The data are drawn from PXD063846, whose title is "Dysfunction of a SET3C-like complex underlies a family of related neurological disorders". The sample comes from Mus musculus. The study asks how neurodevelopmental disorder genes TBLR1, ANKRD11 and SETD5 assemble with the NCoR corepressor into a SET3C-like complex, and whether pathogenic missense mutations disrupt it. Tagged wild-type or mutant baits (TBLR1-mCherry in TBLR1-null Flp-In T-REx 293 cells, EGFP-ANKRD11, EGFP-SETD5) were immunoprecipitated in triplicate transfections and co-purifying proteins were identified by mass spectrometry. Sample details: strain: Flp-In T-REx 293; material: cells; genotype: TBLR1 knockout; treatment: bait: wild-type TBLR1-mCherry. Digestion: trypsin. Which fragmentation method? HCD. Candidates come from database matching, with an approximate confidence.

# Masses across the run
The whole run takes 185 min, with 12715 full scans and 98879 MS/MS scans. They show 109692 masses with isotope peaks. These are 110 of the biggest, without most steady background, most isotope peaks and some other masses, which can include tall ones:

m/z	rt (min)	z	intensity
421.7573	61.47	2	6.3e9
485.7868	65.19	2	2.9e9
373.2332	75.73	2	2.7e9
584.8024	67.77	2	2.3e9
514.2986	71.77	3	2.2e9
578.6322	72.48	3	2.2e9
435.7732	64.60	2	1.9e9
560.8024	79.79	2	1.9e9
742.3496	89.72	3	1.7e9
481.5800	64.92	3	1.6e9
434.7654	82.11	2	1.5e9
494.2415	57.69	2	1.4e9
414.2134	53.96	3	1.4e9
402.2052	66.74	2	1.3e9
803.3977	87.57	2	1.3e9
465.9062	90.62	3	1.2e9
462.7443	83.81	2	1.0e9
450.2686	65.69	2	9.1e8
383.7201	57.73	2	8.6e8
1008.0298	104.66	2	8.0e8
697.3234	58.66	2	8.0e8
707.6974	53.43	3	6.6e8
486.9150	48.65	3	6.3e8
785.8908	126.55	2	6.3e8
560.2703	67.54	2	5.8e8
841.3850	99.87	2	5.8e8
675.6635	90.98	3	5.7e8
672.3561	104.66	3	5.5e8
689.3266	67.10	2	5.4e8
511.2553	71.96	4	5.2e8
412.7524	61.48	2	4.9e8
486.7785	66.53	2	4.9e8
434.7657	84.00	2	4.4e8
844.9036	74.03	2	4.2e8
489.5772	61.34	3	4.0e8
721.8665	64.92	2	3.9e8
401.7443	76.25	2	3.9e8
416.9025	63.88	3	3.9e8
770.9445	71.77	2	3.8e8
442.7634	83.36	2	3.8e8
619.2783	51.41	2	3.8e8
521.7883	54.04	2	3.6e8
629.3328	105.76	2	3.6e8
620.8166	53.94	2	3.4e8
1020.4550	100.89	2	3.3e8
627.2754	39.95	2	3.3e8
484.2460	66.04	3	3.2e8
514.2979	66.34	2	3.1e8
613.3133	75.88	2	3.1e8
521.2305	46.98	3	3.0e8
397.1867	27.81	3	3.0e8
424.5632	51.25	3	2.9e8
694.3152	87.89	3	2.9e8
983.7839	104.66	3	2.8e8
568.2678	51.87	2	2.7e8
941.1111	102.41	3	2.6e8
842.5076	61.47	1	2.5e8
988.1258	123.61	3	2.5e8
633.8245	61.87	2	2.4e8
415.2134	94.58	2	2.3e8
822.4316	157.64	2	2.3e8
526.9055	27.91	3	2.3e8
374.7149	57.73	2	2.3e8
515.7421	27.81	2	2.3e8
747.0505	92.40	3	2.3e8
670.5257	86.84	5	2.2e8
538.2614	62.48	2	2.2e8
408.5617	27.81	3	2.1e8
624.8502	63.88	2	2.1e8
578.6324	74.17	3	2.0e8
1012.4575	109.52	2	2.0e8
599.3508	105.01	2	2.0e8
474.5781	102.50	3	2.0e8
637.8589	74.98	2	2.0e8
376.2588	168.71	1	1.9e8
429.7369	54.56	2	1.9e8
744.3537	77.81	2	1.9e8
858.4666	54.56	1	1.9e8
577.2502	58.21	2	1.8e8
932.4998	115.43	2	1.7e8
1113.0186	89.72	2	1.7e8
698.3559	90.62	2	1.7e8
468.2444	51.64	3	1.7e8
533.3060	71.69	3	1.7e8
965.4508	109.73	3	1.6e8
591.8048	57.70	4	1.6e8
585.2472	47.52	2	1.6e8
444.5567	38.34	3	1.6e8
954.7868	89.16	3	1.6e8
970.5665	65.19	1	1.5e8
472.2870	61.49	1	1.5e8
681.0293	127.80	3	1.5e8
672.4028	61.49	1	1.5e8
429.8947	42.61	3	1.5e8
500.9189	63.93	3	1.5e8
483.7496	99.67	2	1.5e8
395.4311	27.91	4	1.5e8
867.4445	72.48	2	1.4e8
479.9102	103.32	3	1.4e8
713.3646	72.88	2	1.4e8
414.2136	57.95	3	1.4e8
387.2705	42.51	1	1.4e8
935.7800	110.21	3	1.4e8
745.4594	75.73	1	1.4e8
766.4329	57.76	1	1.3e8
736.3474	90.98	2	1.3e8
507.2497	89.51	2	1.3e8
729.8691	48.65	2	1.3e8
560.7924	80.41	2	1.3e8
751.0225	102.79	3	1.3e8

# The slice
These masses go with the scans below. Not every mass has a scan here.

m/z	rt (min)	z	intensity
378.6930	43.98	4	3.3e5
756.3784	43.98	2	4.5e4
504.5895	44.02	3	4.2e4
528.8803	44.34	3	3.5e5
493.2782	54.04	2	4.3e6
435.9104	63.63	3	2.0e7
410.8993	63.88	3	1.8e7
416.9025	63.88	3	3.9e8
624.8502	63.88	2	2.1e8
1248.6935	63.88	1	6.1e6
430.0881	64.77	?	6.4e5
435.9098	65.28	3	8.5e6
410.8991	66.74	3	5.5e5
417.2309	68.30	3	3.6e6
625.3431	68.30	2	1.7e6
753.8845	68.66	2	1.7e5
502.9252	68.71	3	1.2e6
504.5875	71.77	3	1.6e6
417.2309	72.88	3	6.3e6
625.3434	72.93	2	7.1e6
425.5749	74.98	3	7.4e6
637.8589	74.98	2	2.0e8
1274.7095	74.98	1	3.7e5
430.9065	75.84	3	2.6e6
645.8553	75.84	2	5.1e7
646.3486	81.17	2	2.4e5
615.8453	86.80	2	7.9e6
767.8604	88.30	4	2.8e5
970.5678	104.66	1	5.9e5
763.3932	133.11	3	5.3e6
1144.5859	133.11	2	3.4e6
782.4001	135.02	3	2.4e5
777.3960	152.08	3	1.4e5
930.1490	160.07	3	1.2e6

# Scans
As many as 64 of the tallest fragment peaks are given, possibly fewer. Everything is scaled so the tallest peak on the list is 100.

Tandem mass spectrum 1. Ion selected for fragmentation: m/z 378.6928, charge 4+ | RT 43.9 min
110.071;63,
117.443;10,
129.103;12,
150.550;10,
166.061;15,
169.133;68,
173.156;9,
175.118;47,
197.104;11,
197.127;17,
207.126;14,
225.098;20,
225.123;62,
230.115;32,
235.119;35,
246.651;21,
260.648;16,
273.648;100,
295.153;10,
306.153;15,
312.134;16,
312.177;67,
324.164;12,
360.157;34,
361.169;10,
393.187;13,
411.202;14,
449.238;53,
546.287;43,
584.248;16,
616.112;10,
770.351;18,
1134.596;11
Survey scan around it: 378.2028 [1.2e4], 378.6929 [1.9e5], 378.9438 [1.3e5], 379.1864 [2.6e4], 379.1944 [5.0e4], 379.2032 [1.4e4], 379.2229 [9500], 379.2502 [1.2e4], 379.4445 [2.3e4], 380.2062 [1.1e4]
Top hit: PVVSHSPFDPHHR (0.99)
Labelled peaks: 175.118 -> y1, 312.177 -> y2, 449.238 -> y3, 225.123 -> y3²⁺, 546.287 -> y4, 273.648 -> y4²⁺, 197.127 -> b2, 260.648 -> b5²⁺, 295.153 -> y2-NH3, 169.133 -> a2, 197.104 -> internal SH-CO, 225.098 -> internal SH, 235.119 -> internal PH, 306.153 -> internal VSH-H2O, 324.164 -> internal VSH, 110.071 -> immonium H

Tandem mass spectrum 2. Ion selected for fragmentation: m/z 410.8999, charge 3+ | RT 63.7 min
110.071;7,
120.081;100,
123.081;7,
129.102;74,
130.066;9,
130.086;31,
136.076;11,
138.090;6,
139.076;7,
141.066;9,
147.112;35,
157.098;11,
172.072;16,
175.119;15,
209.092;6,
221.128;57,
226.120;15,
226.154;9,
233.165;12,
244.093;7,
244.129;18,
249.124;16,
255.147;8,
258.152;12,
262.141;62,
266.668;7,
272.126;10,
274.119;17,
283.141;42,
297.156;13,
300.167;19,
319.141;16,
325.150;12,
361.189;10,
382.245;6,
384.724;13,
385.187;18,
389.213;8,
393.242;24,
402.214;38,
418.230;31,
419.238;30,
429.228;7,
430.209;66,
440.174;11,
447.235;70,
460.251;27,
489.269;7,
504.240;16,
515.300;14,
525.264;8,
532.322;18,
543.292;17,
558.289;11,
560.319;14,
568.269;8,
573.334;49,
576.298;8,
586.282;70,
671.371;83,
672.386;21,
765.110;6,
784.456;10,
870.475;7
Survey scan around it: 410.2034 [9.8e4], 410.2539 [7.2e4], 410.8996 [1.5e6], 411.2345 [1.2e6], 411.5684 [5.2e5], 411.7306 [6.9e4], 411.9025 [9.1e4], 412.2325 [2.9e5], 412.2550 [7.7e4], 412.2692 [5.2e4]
Top hit: KGNFILS[Dehydrated]AGVDK (0.75) or anything else (0.25)
Labelled peaks: 147.112 -> y1, 262.141 -> y2, 418.230 -> y4, 489.269 -> y5, 558.289 -> y6, 671.371 -> y7, 784.456 -> y8, 300.167 -> b3, 447.235 -> b4, 560.319 -> b5, 870.475 -> b9, 129.102 -> y1-H2O, 130.086 -> y1-NH3, 244.129 -> y2-H2O, 283.141 -> b3-NH3, 429.228 -> b4-H2O, 430.209 -> b4-NH3, 543.292 -> b5-NH3, 419.238 -> a4, 532.322 -> a5, 141.066 -> internal S[Dehydrated]A, 157.098 -> internal GV, 172.072 -> internal GN, 272.126 -> internal GVD, 297.156 -> internal S[Dehydrated]AGV, 319.141 -> internal GNF, 120.081 -> immonium F

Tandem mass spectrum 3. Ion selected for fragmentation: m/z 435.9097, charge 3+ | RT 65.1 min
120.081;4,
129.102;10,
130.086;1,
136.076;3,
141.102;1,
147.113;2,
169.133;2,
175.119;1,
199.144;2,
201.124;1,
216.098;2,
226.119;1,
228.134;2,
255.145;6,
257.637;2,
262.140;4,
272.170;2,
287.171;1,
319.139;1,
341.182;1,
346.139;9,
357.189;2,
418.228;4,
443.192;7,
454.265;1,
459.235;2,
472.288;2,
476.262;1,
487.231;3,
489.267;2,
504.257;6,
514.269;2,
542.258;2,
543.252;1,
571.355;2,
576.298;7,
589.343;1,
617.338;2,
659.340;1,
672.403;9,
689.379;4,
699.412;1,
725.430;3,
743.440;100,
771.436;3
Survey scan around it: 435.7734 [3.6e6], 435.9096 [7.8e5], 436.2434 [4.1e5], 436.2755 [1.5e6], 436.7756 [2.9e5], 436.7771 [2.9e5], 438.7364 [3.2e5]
Top hit: [Carbamidomethyl]-KGNFILSAGVDK (0.65) or K[Carbamidomethyl]GNFILSAGVDK (0.05) or anything else (0.30)
Too few site-determining ions to place the modification firmly.
Labelled peaks (first sequence): 147.113 -> y1, 262.140 -> y2, 418.228 -> y4, 489.267 -> y5, 576.298 -> y6, 689.379 -> y7, 357.189 -> b3, 504.257 -> b4, 617.338 -> b5, 129.102 -> y1-H2O, 130.086 -> y1-NH3, 226.119 -> b2-NH3, 487.231 -> b4-NH3, 476.262 -> a4, 589.343 -> a5, 120.081 -> immonium F

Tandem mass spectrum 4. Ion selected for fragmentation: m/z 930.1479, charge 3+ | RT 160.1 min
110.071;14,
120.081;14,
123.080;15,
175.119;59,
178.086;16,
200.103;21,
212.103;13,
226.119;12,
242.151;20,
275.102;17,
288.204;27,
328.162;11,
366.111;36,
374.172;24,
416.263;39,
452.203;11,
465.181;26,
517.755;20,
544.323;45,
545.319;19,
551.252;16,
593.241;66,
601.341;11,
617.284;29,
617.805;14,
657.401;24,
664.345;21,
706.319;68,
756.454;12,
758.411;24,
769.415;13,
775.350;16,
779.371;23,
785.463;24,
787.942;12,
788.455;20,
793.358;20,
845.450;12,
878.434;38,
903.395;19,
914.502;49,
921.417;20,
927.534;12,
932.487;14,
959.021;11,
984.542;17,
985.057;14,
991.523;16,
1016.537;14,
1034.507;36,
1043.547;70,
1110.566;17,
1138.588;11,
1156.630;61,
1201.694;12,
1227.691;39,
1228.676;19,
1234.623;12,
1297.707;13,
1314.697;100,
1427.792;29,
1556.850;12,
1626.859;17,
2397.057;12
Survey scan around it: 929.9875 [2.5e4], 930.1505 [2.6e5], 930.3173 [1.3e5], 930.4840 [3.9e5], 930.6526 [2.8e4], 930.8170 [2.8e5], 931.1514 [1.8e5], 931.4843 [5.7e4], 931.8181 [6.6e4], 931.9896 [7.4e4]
Top hit: [Acetyl]-YC[Carbamidomethyl]VQLSQIQAQISALEEQLQQIR (0.90)
Labelled peaks: 175.119 -> y1, 288.204 -> y2, 416.263 -> y3, 544.323 -> y4, 657.401 -> y5, 785.463 -> y6, 914.502 -> y7, 1043.547 -> y8, 1156.630 -> y9, 1227.691 -> y10, 1314.697 -> y11, 1427.792 -> y12, 1626.859 -> y14, 366.111 -> b2, 465.181 -> b3, 593.241 -> b4, 706.319 -> b5, 793.358 -> b6, 921.417 -> b7, 1034.507 -> b8, 769.415 -> y13-H2O²⁺, 775.350 -> b6-H2O, 903.395 -> b7-H2O, 178.086 -> a1, 200.103 -> internal QA, 242.151 -> internal QL, 328.162 -> internal QAQ

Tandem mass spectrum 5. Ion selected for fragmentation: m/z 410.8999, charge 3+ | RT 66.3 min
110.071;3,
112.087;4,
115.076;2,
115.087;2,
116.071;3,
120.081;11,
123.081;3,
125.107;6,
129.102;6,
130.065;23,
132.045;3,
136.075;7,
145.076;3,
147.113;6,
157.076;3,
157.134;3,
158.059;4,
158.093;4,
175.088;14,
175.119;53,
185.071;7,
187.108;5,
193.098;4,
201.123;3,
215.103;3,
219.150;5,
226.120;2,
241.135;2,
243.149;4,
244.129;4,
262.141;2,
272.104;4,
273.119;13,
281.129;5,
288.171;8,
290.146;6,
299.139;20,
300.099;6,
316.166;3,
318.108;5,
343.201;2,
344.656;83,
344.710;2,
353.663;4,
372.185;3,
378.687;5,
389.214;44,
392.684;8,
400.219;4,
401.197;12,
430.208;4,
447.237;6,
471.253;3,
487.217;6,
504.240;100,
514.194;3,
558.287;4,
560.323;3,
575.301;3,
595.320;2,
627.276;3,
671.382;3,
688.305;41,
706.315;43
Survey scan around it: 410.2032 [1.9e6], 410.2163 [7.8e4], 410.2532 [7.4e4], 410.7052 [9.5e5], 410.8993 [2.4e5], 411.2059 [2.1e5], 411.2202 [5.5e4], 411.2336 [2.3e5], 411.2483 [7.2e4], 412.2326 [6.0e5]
Top hit: KGNFILSAGVD[Dehydrated]K (0.35) or anything else (0.65)
Labelled peaks: 147.113 -> y1, 244.129 -> y2, 343.201 -> y3, 400.219 -> y4, 471.253 -> y5, 558.287 -> y6, 671.382 -> y7, 447.237 -> b4, 560.323 -> b5, 129.102 -> y1-H2O, 226.120 -> y2-H2O, 430.208 -> b4-NH3, 120.081 -> immonium F

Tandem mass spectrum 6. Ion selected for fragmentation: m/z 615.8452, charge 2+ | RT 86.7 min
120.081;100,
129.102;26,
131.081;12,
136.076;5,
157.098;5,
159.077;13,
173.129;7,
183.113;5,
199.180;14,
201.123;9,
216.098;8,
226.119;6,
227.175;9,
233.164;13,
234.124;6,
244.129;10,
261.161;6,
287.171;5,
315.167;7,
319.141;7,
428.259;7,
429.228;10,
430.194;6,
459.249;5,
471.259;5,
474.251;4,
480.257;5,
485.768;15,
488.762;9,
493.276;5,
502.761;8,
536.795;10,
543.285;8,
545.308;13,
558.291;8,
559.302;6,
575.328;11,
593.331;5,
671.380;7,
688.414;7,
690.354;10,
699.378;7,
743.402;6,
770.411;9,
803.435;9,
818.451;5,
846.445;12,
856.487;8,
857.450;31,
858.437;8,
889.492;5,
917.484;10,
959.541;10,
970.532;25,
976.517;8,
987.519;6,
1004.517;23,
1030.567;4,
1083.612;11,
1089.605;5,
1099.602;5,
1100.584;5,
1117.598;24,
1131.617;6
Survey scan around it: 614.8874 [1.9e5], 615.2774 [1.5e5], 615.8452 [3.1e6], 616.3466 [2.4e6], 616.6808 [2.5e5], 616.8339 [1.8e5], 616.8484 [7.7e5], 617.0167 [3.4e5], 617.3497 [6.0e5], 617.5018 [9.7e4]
Top hit: LSVQLSDARNK (0.75) or anything else (0.25)
Labelled peaks: 690.354 -> y6, 803.435 -> y7, 1030.567 -> y9, 1117.598 -> y10, 559.302 -> y10²⁺, 201.123 -> b2, 743.402 -> b7, 970.532 -> b9, 485.768 -> b9²⁺, 129.102 -> y1-H2O, 244.129 -> y2-NH3, 1099.602 -> y10-H2O, 1100.584 -> y10-NH3, 183.113 -> b2-H2O, 173.129 -> a2, 315.167 -> internal SVQ

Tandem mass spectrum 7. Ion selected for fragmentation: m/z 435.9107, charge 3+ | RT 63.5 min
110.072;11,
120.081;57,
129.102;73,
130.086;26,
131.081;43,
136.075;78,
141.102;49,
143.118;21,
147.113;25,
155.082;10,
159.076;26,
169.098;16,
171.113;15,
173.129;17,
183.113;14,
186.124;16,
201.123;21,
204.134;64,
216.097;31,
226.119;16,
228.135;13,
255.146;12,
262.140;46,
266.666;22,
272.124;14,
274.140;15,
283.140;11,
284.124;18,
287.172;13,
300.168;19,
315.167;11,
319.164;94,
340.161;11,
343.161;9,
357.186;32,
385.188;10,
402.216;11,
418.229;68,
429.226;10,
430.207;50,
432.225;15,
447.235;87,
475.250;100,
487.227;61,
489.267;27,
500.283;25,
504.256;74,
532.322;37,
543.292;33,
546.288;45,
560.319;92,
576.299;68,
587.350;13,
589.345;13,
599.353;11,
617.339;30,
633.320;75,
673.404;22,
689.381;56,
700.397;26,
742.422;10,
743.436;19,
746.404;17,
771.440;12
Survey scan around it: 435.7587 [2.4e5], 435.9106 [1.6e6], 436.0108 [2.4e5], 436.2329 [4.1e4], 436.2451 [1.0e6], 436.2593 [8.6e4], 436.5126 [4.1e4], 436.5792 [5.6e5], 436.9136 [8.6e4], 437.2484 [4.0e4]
Top hit: KGNFILSAGVD[Carbamidomethyl]K (0.55) or KGNFILSAGVDK[Carbamidomethyl] (0.05) or [Carbamidomethyl]-KGNFILSAGVDK (0.05) or anything else (0.35)
Too few site-determining ions to place the modification firmly.
Labelled peaks (first sequence): 147.113 -> y1, 319.164 -> y2, 418.229 -> y3, 475.250 -> y4, 546.288 -> y5, 633.320 -> y6, 746.404 -> y7, 186.124 -> b2, 300.168 -> b3, 447.235 -> b4, 560.319 -> b5, 673.404 -> b6, 129.102 -> y1-H2O, 130.086 -> y1-NH3, 169.098 -> b2-NH3, 283.140 -> b3-NH3, 429.226 -> b4-H2O, 430.207 -> b4-NH3, 543.292 -> b5-NH3, 742.422 -> b7-H2O, 532.322 -> a5, 131.081 -> internal SA-CO, 159.076 -> internal SA, 173.129 -> internal LS-CO, 183.113 -> internal LS-H2O, 201.123 -> internal LS, 216.097 -> internal SAG, 228.135 -> internal AGV, 272.124 -> internal VD[Carbamidomethyl], 315.167 -> internal SAGV, 432.225 -> internal GNFI, 120.081 -> immonium F

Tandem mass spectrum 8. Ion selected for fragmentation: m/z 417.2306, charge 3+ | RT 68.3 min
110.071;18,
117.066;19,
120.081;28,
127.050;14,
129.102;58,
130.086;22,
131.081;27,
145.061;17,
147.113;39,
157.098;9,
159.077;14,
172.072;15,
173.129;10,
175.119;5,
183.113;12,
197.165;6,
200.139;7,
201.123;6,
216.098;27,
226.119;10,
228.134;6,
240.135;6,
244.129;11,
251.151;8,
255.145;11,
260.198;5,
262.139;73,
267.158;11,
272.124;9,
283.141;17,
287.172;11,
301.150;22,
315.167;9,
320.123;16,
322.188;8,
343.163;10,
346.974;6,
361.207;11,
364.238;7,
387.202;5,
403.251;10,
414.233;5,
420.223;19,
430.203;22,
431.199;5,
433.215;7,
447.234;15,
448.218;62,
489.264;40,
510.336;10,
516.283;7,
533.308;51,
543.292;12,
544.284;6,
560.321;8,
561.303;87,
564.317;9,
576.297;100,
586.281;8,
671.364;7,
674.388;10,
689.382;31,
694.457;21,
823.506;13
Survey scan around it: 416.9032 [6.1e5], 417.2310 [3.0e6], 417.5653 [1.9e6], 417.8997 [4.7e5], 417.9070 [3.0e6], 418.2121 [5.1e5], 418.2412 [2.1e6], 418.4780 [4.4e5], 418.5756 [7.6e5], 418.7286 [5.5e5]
Top hit: KGN[Deamidated]FILSAGVDK (0.98)
Labelled peaks: 147.113 -> y1, 262.139 -> y2, 361.207 -> y3, 489.264 -> y5, 576.297 -> y6, 689.382 -> y7, 301.150 -> b3, 448.218 -> b4, 561.303 -> b5, 674.388 -> b6, 129.102 -> y1-H2O, 130.086 -> y1-NH3, 244.129 -> y2-H2O, 283.141 -> b3-H2O, 430.203 -> b4-H2O, 216.098 -> b4-NH3²⁺, 543.292 -> b5-H2O, 420.223 -> a4, 533.308 -> a5, 131.081 -> internal SA-CO, 157.098 -> internal GV, 159.077 -> internal SA, 173.129 -> internal LS-CO, 183.113 -> internal LS-H2O, 201.123 -> internal LS, 228.134 -> internal AGV, 272.124 -> internal GVD, 315.167 -> internal SAGV, 320.123 -> internal GN[Deamidated]F, 343.163 -> internal AGVD, 120.081 -> immonium F

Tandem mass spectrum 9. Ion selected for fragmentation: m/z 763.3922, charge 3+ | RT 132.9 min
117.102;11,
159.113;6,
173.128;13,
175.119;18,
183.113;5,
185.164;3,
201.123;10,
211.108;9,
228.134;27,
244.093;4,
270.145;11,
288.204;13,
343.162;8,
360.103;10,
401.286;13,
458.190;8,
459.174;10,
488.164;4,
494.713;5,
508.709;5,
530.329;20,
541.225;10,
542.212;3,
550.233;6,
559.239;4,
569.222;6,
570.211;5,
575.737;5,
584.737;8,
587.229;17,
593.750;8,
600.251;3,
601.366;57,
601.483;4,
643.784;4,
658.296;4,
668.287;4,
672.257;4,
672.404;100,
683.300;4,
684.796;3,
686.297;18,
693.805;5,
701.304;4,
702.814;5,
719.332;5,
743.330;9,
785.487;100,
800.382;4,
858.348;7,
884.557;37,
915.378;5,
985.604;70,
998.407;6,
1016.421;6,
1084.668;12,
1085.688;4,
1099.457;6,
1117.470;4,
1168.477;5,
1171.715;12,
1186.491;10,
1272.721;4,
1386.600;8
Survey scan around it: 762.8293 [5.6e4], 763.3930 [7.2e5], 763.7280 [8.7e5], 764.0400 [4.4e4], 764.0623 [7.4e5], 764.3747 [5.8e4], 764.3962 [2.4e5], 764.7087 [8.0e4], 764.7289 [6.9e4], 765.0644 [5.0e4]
Top hit: VQDDEVGDGTTSVTVLAAELLR (0.99)
Labelled peaks: 175.119 -> y1, 288.204 -> y2, 401.286 -> y3, 530.329 -> y4, 601.366 -> y5, 672.404 -> y6, 785.487 -> y7, 884.557 -> y8, 985.604 -> y9, 1084.668 -> y10, 1171.715 -> y11, 228.134 -> b2, 343.162 -> b3, 458.190 -> b4, 587.229 -> b5, 686.297 -> b6, 743.330 -> b7, 858.348 -> b8, 915.378 -> b9, 1016.421 -> b10, 1117.470 -> b11, 211.108 -> b2-NH3, 569.222 -> b5-H2O, 570.211 -> b5-NH3, 668.287 -> b6-H2O, 998.407 -> b10-H2O, 1099.457 -> b11-H2O, 1186.491 -> b12-H2O, 1386.600 -> b14-H2O, 559.239 -> a5, 173.128 -> internal VT-CO, 183.113 -> internal VT-H2O, 201.123 -> internal VT, 244.093 -> internal QD, 360.103 -> internal DDE, 459.174 -> internal DDEV, 488.164 -> internal QDDE

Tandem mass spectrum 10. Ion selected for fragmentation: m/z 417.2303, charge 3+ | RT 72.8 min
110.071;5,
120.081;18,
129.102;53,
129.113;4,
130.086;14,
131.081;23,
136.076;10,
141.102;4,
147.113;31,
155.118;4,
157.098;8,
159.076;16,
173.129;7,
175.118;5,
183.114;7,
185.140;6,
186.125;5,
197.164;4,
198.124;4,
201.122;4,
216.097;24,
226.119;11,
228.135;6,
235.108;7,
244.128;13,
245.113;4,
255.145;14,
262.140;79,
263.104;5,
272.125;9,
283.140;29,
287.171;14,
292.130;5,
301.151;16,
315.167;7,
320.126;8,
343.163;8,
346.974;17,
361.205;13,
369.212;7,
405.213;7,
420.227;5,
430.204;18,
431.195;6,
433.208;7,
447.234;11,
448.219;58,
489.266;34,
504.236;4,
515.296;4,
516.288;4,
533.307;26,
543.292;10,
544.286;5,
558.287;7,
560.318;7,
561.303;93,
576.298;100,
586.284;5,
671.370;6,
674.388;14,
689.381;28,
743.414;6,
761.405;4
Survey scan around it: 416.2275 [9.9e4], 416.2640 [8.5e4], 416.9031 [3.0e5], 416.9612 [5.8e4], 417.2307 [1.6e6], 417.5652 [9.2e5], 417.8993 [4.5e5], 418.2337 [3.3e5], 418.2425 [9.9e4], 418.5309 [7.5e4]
The same precursor as scan 8, but 5 min later. Recurring here: scan 8's b5, b6, y1, y2, y3, y5, y6 and y7.
Top hit: KGN[Deamidated]FILSAGVDK (0.98)
Labelled peaks: 147.113 -> y1, 262.140 -> y2, 361.205 -> y3, 489.266 -> y5, 576.298 -> y6, 689.381 -> y7, 186.125 -> b2, 301.151 -> b3, 448.219 -> b4, 561.303 -> b5, 674.388 -> b6, 129.102 -> y1-H2O, 130.086 -> y1-NH3, 244.128 -> y2-H2O, 245.113 -> y2-NH3, 558.287 -> y6-H2O, 671.370 -> y7-H2O, 283.140 -> b3-H2O, 430.204 -> b4-H2O, 431.195 -> b4-NH3, 216.097 -> b4-NH3²⁺, 543.292 -> b5-H2O, 743.414 -> b7-H2O, 533.307 -> a5, 131.081 -> internal SA-CO, 157.098 -> internal GV, 159.076 -> internal SA, 173.129 -> internal LS-CO, 183.114 -> internal LS-H2O, 201.122 -> internal LS, 228.135 -> internal AGV, 235.108 -> internal N[Deamidated]F-CO, 263.104 -> internal N[Deamidated]F, 272.125 -> internal GVD, 315.167 -> internal SAGV, 320.126 -> internal GN[Deamidated]F, 343.163 -> internal AGVD, 433.208 -> internal GN[Deamidated]FI, 120.081 -> immonium F

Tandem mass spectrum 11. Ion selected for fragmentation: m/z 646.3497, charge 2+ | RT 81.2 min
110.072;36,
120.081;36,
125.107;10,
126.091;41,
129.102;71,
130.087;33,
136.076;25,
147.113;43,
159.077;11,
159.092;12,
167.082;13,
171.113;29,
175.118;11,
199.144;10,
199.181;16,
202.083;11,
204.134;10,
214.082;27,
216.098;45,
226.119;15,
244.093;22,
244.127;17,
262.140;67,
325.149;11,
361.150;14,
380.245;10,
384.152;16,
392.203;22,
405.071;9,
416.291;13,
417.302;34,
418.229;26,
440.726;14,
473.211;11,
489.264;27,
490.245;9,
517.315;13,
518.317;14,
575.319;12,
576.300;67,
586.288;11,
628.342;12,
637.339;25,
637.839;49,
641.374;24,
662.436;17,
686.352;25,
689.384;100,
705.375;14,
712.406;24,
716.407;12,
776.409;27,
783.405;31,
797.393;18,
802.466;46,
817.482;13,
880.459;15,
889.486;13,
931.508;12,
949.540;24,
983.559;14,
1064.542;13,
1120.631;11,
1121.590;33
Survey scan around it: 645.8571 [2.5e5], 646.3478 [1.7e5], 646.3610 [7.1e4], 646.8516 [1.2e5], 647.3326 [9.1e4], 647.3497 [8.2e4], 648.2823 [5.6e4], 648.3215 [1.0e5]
Top hit: [Carbamyl]-KGNFILSAGVDK (0.45) or anything else (0.55)
Labelled peaks: 147.113 -> y1, 262.140 -> y2, 418.229 -> y4, 489.264 -> y5, 576.300 -> y6, 689.384 -> y7, 802.466 -> y8, 949.540 -> y9, 490.245 -> b4, 716.407 -> b6, 931.508 -> b9, 129.102 -> y1-H2O, 130.087 -> y1-NH3, 244.127 -> y2-H2O, 473.211 -> b4-NH3, 586.288 -> b5-NH3, 637.339 -> precursor-H2O²⁺, 637.839 -> precursor-NH3²⁺, 159.077 -> internal SA, 216.098 -> internal SAG, 120.081 -> immonium F

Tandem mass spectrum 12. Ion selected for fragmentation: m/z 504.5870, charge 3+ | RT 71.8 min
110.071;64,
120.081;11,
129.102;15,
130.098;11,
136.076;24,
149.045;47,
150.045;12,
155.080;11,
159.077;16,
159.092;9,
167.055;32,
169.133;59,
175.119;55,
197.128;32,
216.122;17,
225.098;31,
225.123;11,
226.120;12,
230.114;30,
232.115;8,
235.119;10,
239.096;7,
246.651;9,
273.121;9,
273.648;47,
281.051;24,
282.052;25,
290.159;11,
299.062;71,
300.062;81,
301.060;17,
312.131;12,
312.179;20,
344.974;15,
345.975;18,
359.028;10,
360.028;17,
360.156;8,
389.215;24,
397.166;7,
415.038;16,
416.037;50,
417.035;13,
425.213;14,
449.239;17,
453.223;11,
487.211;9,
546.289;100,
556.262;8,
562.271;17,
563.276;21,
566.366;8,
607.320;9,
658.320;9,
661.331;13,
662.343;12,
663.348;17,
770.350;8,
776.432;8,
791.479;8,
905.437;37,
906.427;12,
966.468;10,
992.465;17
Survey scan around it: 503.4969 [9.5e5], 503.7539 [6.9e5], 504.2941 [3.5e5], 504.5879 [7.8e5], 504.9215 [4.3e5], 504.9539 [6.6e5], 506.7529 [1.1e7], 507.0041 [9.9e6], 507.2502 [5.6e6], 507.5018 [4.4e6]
Same neutral mass as scan 1, in a different charge state, but 28 min later. Shared peaks include scan 1's b2, y1, y2, y3, y3²⁺, y4 and y4²⁺.
Top hit: PVVSHSPFDPHHR (0.99)
Labelled peaks: 175.119 -> y1, 312.179 -> y2, 449.239 -> y3, 225.123 -> y3²⁺, 546.289 -> y4, 273.648 -> y4²⁺, 905.437 -> y7, 453.223 -> y7²⁺, 992.465 -> y8, 658.320 -> y11²⁺, 197.128 -> b2, 607.320 -> b6, 966.468 -> b9, 556.262 -> y9-H2O²⁺, 169.133 -> a2, 312.131 -> internal SHS, 360.156 -> internal PFD, 110.071 -> immonium H, 120.081 -> immonium F

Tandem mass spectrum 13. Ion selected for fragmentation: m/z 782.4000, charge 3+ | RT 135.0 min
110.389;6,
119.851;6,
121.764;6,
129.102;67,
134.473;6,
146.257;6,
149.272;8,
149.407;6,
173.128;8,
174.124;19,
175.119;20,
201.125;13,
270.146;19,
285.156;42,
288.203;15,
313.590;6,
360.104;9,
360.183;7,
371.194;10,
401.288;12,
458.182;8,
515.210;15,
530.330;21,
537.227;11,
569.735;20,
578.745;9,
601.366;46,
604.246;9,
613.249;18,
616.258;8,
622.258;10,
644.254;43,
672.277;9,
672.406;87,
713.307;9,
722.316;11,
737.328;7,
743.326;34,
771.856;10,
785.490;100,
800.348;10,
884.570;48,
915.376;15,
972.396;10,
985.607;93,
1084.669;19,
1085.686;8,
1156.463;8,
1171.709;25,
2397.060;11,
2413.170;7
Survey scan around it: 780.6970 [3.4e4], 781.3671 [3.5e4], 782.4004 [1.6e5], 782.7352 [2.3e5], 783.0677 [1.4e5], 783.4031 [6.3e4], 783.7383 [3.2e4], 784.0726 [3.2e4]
Against scan 9, this peptide measures about 57.02 Da heavier. The peaks in common include that scan's y4, y5, y6, y7, y8, y9, y10 and y11. Shifted by that mass: scan 9's b2 to 285.156, b4 to 515.210, b5 to 644.254, b6 to 743.326, b7 to 800.348.
Top hit: [Carbamidomethyl]-VQDDEVGDGTTSVTVLAAELLR (0.70) or anything else (0.30)
Labelled peaks: 175.119 -> y1, 288.203 -> y2, 401.288 -> y3, 530.330 -> y4, 601.366 -> y5, 672.406 -> y6, 785.490 -> y7, 884.570 -> y8, 985.607 -> y9, 1084.669 -> y10, 1171.709 -> y11, 285.156 -> b2, 515.210 -> b4, 644.254 -> b5, 743.326 -> b6, 800.348 -> b7, 915.376 -> b8, 972.396 -> b9, 1156.463 -> b11-H2O, 129.102 -> a1, 616.258 -> a5, 173.128 -> internal VT-CO, 201.125 -> internal VT, 360.104 -> internal DDE

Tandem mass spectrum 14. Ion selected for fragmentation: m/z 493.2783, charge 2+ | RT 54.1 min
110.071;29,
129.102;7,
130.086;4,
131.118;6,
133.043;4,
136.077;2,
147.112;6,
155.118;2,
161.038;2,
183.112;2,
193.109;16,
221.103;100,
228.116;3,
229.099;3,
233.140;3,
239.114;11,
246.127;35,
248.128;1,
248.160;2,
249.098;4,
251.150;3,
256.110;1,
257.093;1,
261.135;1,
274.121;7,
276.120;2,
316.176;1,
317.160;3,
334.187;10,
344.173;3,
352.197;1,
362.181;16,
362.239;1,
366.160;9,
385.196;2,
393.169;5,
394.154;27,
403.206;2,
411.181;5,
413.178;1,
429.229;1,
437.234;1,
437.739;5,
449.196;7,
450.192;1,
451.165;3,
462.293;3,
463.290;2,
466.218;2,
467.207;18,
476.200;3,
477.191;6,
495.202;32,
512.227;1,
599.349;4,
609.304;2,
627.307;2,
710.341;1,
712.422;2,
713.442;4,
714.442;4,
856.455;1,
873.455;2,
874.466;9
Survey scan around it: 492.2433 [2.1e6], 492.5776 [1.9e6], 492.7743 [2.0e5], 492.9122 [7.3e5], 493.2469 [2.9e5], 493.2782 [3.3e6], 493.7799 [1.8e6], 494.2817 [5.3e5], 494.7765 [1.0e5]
Top hit: IC[Carbamidomethyl]IHTLTK (0.75) or anything else (0.25)
Labelled peaks: 147.112 -> y1, 248.160 -> y2, 462.293 -> y4, 599.349 -> y5, 274.121 -> b2, 129.102 -> y1-H2O, 130.086 -> y1-NH3, 256.110 -> b2-H2O, 246.127 -> a2, 334.187 -> internal IHT-H2O, 352.197 -> internal IHT, 411.181 -> internal C[Carbamidomethyl]IH, 512.227 -> internal C[Carbamidomethyl]IHT, 110.071 -> immonium H, 133.043 -> immonium C(cam)

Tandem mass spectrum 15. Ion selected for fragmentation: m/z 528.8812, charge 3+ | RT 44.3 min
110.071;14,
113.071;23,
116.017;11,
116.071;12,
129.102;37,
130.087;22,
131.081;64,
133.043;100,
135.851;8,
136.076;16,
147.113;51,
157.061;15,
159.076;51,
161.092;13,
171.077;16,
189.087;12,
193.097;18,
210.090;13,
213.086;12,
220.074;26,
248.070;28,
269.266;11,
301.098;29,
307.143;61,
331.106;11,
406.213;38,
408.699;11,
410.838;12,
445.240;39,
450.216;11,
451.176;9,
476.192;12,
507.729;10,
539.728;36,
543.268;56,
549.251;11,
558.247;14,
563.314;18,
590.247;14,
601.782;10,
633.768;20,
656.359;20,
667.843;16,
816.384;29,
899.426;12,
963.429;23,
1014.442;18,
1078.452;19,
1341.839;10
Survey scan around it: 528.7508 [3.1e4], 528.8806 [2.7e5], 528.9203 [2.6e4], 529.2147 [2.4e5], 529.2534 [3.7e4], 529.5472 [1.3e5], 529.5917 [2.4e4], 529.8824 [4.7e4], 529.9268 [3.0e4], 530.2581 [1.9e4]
Top hit: ASC[Carbamidomethyl]STDM[Oxidation]C[Carbamidomethyl]IHVC[Carbamidomethyl]K (0.99)
Labelled peaks: 147.113 -> y1, 307.143 -> y2, 406.213 -> y3, 543.268 -> y4, 656.359 -> y5, 816.384 -> y6, 408.699 -> y6²⁺, 963.429 -> y7, 1078.452 -> y8, 539.728 -> y8²⁺, 590.247 -> y9²⁺, 633.768 -> y10²⁺, 476.192 -> y11³⁺, 159.076 -> b2, 129.102 -> y1-H2O, 130.087 -> y1-NH3, 899.426 -> y7-CH4SO, 507.729 -> y8-CH4SO²⁺, 301.098 -> b3-H2O, 131.081 -> a2, 161.092 -> internal ST-CO, 171.077 -> internal ST-H2O, 189.087 -> internal ST, 220.074 -> internal SC[Carbamidomethyl]-CO, 248.070 -> internal SC[Carbamidomethyl], 110.071 -> immonium H, 133.043 -> immonium C(cam)

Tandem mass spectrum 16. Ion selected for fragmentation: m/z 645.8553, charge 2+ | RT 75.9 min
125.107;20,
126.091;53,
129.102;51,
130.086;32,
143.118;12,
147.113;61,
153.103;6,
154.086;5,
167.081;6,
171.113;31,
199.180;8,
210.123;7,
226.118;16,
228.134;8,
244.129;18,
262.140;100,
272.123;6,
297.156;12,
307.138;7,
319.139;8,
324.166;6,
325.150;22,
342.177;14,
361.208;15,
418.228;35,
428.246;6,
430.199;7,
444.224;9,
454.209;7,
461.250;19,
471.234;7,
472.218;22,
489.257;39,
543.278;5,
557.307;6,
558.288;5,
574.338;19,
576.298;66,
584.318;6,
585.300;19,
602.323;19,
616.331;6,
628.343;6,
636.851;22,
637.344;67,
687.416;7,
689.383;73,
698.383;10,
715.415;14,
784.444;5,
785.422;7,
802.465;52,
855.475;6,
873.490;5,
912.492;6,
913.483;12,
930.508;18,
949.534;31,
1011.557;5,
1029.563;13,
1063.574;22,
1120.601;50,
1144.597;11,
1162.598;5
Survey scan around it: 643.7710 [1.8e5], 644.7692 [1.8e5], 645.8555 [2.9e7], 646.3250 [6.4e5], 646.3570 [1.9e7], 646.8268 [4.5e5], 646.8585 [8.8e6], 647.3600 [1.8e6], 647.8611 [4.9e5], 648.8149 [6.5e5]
Relative to scan 8, the neutral mass is about 41.03 Da heavier. The peaks in common include that scan's y1, y2, y3, y6 and y7. Moved by the same mass: scan 8's b3 to 342.177, b5 to 602.323, b6 to 715.415.
Top hit: [Acetyl]-KGNFILSAGVDK (0.90)
Labelled peaks: 147.113 -> y1, 262.140 -> y2, 361.208 -> y3, 418.228 -> y4, 576.298 -> y6, 689.383 -> y7, 802.465 -> y8, 949.534 -> y9, 1063.574 -> y10, 1120.601 -> y11, 171.113 -> b1, 228.134 -> b2, 342.177 -> b3, 602.323 -> b5, 715.415 -> b6, 873.490 -> b8, 930.508 -> b9, 1029.563 -> b10, 1144.597 -> b11, 129.102 -> y1-H2O, 130.086 -> y1-NH3, 244.129 -> y2-H2O, 558.288 -> y6-H2O, 210.123 -> b2-H2O, 324.166 -> b3-H2O, 325.150 -> b3-NH3, 471.234 -> b4-H2O, 472.218 -> b4-NH3, 584.318 -> b5-H2O, 585.300 -> b5-NH3, 698.383 -> b6-NH3, 784.444 -> b7-H2O, 785.422 -> b7-NH3, 855.475 -> b8-H2O, 912.492 -> b9-H2O, 913.483 -> b9-NH3, 1011.557 -> b10-H2O, 143.118 -> a1, 574.338 -> a5, 687.416 -> a6, 636.851 -> precursor-H2O²⁺, 637.344 -> precursor-NH3²⁺, 272.123 -> internal GVD, 319.139 -> internal GNF

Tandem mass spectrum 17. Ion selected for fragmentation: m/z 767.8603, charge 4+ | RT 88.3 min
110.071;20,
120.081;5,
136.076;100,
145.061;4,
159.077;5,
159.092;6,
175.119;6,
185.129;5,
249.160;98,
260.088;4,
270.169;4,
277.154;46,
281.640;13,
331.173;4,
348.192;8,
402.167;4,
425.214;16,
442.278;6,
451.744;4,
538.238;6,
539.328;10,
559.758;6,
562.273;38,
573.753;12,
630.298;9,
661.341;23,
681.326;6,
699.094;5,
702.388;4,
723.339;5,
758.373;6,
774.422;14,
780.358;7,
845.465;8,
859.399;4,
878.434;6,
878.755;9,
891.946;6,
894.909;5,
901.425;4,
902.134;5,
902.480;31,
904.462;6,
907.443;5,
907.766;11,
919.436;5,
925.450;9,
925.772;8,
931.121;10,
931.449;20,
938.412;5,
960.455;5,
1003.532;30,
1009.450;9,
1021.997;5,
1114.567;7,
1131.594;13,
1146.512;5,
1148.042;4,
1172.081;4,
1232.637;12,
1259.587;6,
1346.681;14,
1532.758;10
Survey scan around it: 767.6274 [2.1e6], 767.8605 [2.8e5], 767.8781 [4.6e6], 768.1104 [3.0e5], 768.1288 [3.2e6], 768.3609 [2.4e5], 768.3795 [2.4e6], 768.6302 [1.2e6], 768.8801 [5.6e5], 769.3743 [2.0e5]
Top hit: unknown

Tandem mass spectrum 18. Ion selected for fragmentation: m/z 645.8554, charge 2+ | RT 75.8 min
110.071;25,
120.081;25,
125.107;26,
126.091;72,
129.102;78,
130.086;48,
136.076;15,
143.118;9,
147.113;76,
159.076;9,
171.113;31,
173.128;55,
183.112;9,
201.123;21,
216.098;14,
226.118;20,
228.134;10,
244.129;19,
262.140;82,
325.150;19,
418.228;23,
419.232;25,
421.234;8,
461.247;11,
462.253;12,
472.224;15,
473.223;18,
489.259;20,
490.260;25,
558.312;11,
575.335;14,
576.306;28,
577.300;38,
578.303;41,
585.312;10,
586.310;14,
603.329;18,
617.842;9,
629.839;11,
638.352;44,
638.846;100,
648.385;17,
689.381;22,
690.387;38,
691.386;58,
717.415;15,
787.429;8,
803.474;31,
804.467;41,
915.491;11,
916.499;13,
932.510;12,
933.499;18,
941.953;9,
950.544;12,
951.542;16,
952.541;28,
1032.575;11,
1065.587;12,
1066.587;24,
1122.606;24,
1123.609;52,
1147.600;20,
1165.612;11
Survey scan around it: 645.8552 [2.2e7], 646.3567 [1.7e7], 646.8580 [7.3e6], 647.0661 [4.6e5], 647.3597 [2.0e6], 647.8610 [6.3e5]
Same precursor as scan 16 and at about the same time. Recurring here: scan 16's b1, b2, y1, y2, y4, y6 and y7.
Top hit: [Acetyl]-KGNFILSAGVDK (0.80) or anything else (0.20)
Labelled peaks: 147.113 -> y1, 262.140 -> y2, 418.228 -> y4, 576.306 -> y6, 689.381 -> y7, 171.113 -> b1, 228.134 -> b2, 129.102 -> y1-H2O, 130.086 -> y1-NH3, 244.129 -> y2-H2O, 932.510 -> y9-NH3, 325.150 -> b3-NH3, 472.224 -> b4-NH3, 143.118 -> a1, 216.098 -> internal SAG, 120.081 -> immonium F

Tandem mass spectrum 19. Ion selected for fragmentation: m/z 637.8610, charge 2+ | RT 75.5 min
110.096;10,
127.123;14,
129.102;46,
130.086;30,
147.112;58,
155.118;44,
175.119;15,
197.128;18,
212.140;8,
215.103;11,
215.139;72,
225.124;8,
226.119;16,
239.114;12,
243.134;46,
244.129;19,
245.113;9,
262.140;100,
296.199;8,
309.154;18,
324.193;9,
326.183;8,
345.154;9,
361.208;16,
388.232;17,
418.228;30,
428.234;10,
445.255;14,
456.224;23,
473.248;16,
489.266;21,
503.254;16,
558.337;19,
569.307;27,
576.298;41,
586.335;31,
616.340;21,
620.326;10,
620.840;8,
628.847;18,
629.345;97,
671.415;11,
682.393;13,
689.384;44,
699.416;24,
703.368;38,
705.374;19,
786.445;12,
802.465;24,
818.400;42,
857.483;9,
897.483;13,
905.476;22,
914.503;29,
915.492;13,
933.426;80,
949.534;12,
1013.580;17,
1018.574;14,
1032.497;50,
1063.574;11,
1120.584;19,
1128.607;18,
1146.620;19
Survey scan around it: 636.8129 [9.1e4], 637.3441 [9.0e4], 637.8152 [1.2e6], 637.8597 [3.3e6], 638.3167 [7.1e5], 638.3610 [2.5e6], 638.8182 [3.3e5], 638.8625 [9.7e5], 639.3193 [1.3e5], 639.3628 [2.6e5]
Against scan 16, this peptide measures about 15.99 Da lighter. Recurring here: that scan's y3, y4, y6, y7, y8, y9, y10 and y11. Moved by the same mass: scan 16's b2 to 212.140, b3 to 326.183, b5 to 586.335, b6 to 699.416, b8 to 857.483.
Top hit: [Delta:H(2)C(2)]-KGNFILSAGVDK (0.85) or anything else (0.15)
Labelled peaks: 147.112 -> y1, 262.140 -> y2, 361.208 -> y3, 418.228 -> y4, 489.266 -> y5, 576.298 -> y6, 689.384 -> y7, 802.465 -> y8, 949.534 -> y9, 1063.574 -> y10, 1120.584 -> y11, 155.118 -> b1, 212.140 -> b2, 326.183 -> b3, 473.248 -> b4, 586.335 -> b5, 699.416 -> b6, 786.445 -> b7, 857.483 -> b8, 914.503 -> b9, 1013.580 -> b10, 1128.607 -> b11, 129.102 -> y1-H2O, 130.086 -> y1-NH3, 244.129 -> y2-H2O, 245.113 -> y2-NH3, 309.154 -> b3-NH3, 456.224 -> b4-NH3, 569.307 -> b5-NH3, 682.393 -> b6-NH3, 897.483 -> b9-NH3, 127.123 -> a1, 445.255 -> a4, 558.337 -> a5, 628.847 -> precursor-H2O²⁺, 629.345 -> precursor-NH3²⁺, 215.103 -> internal VD

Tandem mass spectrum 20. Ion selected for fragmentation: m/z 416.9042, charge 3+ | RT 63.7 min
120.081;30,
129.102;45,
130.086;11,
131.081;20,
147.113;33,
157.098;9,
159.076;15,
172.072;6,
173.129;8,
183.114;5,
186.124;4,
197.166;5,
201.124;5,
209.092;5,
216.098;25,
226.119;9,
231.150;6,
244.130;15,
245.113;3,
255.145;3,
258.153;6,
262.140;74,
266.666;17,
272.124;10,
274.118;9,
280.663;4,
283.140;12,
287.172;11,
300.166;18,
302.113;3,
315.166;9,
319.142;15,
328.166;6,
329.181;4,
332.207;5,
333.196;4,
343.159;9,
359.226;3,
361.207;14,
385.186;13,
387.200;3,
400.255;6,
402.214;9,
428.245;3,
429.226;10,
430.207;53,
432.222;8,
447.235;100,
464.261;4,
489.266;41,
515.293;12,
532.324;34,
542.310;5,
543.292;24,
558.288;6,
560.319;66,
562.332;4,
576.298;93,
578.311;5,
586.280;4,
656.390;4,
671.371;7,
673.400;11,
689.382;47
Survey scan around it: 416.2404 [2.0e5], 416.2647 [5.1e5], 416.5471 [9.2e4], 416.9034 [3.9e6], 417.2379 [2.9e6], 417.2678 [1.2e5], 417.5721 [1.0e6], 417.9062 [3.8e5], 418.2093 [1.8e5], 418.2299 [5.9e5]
Relative to scan 10, this peptide measures about 0.98 Da lighter. Recurring here: that scan's b2, y1, y2, y3, y5, y6 and y7. Shifted by that mass: that scan's b3 to 300.166, b4 to 447.235, b5 to 560.319, b6 to 673.400.
Top hit: KGNFILSAGVDK (0.99)
Labelled peaks: 147.113 -> y1, 262.140 -> y2, 361.207 -> y3, 489.266 -> y5, 576.298 -> y6, 689.382 -> y7, 186.124 -> b2, 300.166 -> b3, 447.235 -> b4, 560.319 -> b5, 280.663 -> b5²⁺, 673.400 -> b6, 129.102 -> y1-H2O, 130.086 -> y1-NH3, 244.130 -> y2-H2O, 245.113 -> y2-NH3, 558.288 -> y6-H2O, 671.371 -> y7-H2O, 283.140 -> b3-NH3, 429.226 -> b4-H2O, 430.207 -> b4-NH3, 542.310 -> b5-H2O, 543.292 -> b5-NH3, 532.324 -> a5, 131.081 -> internal SA-CO, 157.098 -> internal GV, 159.076 -> internal SA, 172.072 -> internal GN, 173.129 -> internal LS-CO, 183.114 -> internal LS-H2O, 201.124 -> internal LS, 216.098 -> internal SAG, 272.124 -> internal GVD, 315.166 -> internal SAGV, 319.142 -> internal GNF, 329.181 -> internal LSAG, 343.159 -> internal AGVD, 432.222 -> internal GNFI, 120.081 -> immonium F

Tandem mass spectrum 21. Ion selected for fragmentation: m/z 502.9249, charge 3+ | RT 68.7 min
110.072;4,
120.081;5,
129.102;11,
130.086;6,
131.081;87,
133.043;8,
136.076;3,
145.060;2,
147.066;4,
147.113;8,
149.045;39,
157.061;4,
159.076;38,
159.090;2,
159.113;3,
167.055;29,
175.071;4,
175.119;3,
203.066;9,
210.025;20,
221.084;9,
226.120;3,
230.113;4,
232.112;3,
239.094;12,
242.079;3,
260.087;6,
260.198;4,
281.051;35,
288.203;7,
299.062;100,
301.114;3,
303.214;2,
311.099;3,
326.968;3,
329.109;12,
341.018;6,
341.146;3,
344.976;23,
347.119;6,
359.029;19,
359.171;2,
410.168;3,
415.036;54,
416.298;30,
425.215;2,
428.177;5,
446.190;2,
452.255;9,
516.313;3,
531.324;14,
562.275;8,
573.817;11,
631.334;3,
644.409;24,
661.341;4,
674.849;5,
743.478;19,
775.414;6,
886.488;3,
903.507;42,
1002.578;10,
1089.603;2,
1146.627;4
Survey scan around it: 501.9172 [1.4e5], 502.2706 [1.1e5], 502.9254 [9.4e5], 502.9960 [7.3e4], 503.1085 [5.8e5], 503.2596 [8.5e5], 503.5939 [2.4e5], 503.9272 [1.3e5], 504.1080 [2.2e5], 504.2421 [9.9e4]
Top hit: SASDGSVC[Carbamidomethyl]VLDLRK (0.99)
Labelled peaks: 147.113 -> y1, 303.214 -> y2, 416.298 -> y3, 531.324 -> y4, 644.409 -> y5, 743.478 -> y6, 903.507 -> y7, 452.255 -> y7²⁺, 1002.578 -> y8, 1089.603 -> y9, 1146.627 -> y10, 573.817 -> y10²⁺, 631.334 -> y11²⁺, 674.849 -> y12²⁺, 159.076 -> b2, 129.102 -> y1-H2O, 130.086 -> y1-NH3, 886.488 -> y7-NH3, 131.081 -> a2, 242.079 -> internal SDG-H2O, 260.087 -> internal SDG, 347.119 -> internal SDGS, 133.043 -> immonium C(cam)

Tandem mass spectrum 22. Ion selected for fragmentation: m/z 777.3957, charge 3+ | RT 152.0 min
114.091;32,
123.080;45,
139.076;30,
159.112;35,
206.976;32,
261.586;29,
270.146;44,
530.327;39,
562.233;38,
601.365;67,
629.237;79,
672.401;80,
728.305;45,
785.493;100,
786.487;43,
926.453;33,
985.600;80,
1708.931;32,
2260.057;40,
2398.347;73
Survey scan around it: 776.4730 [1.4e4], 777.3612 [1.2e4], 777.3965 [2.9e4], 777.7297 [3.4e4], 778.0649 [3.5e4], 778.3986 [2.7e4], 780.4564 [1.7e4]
Top hit: [Acetyl]-VQDDEVGDGTTSVTVLAAELLR (0.40) or anything else (0.60)
Labelled peaks: 530.327 -> y4, 601.365 -> y5, 672.401 -> y6, 785.493 -> y7, 985.600 -> y9, 270.146 -> b2, 629.237 -> b5, 728.305 -> b6, 114.091 -> a1

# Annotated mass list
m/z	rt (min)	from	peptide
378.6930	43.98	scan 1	PVVSHSPFDPHHR
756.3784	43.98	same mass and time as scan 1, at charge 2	PVVSHSPFDPHHR
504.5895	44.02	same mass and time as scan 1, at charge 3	PVVSHSPFDPHHR
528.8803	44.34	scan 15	ASC[Carbamidomethyl]STDM[Oxidation]C[Carbamidomethyl]IHVC[Carbamidomethyl]K
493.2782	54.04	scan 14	IC[Carbamidomethyl]IHTLTK (uncertain)
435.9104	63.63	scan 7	KGNFILSAGVD[Carbamidomethyl]K (uncertain)
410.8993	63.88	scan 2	KGNFILS[Dehydrated]AGVDK (uncertain)
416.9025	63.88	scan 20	KGNFILSAGVDK
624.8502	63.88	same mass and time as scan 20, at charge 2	KGNFILSAGVDK
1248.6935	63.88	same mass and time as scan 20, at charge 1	KGNFILSAGVDK
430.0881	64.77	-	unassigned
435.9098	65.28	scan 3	[Carbamidomethyl]-KGNFILSAGVDK (uncertain)
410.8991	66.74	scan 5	KGNFILSAGVD[Dehydrated]K (only a guess)
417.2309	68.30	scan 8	KGN[Deamidated]FILSAGVDK
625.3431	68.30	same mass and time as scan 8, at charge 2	KGN[Deamidated]FILSAGVDK
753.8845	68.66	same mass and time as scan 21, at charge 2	SASDGSVC[Carbamidomethyl]VLDLRK
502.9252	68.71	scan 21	SASDGSVC[Carbamidomethyl]VLDLRK
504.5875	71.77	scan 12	PVVSHSPFDPHHR
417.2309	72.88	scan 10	KGN[Deamidated]FILSAGVDK
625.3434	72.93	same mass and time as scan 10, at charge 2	KGN[Deamidated]FILSAGVDK
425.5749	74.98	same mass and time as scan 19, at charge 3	[Delta:H(2)C(2)]-KGNFILSAGVDK
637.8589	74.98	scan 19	[Delta:H(2)C(2)]-KGNFILSAGVDK
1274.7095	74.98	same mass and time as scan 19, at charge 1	[Delta:H(2)C(2)]-KGNFILSAGVDK
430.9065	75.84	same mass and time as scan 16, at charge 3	[Acetyl]-KGNFILSAGVDK
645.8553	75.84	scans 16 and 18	[Acetyl]-KGNFILSAGVDK
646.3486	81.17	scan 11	[Carbamyl]-KGNFILSAGVDK (only a guess)
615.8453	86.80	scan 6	LSVQLSDARNK (uncertain)
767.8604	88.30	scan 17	unassigned
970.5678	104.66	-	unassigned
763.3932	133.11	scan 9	VQDDEVGDGTTSVTVLAAELLR
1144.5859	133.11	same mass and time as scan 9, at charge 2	VQDDEVGDGTTSVTVLAAELLR
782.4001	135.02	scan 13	[Carbamidomethyl]-VQDDEVGDGTTSVTVLAAELLR (uncertain)
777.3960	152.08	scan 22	[Acetyl]-VQDDEVGDGTTSVTVLAAELLR (only a guess)
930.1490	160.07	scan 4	[Acetyl]-YC[Carbamidomethyl]VQLSQIQAQISALEEQLQQIR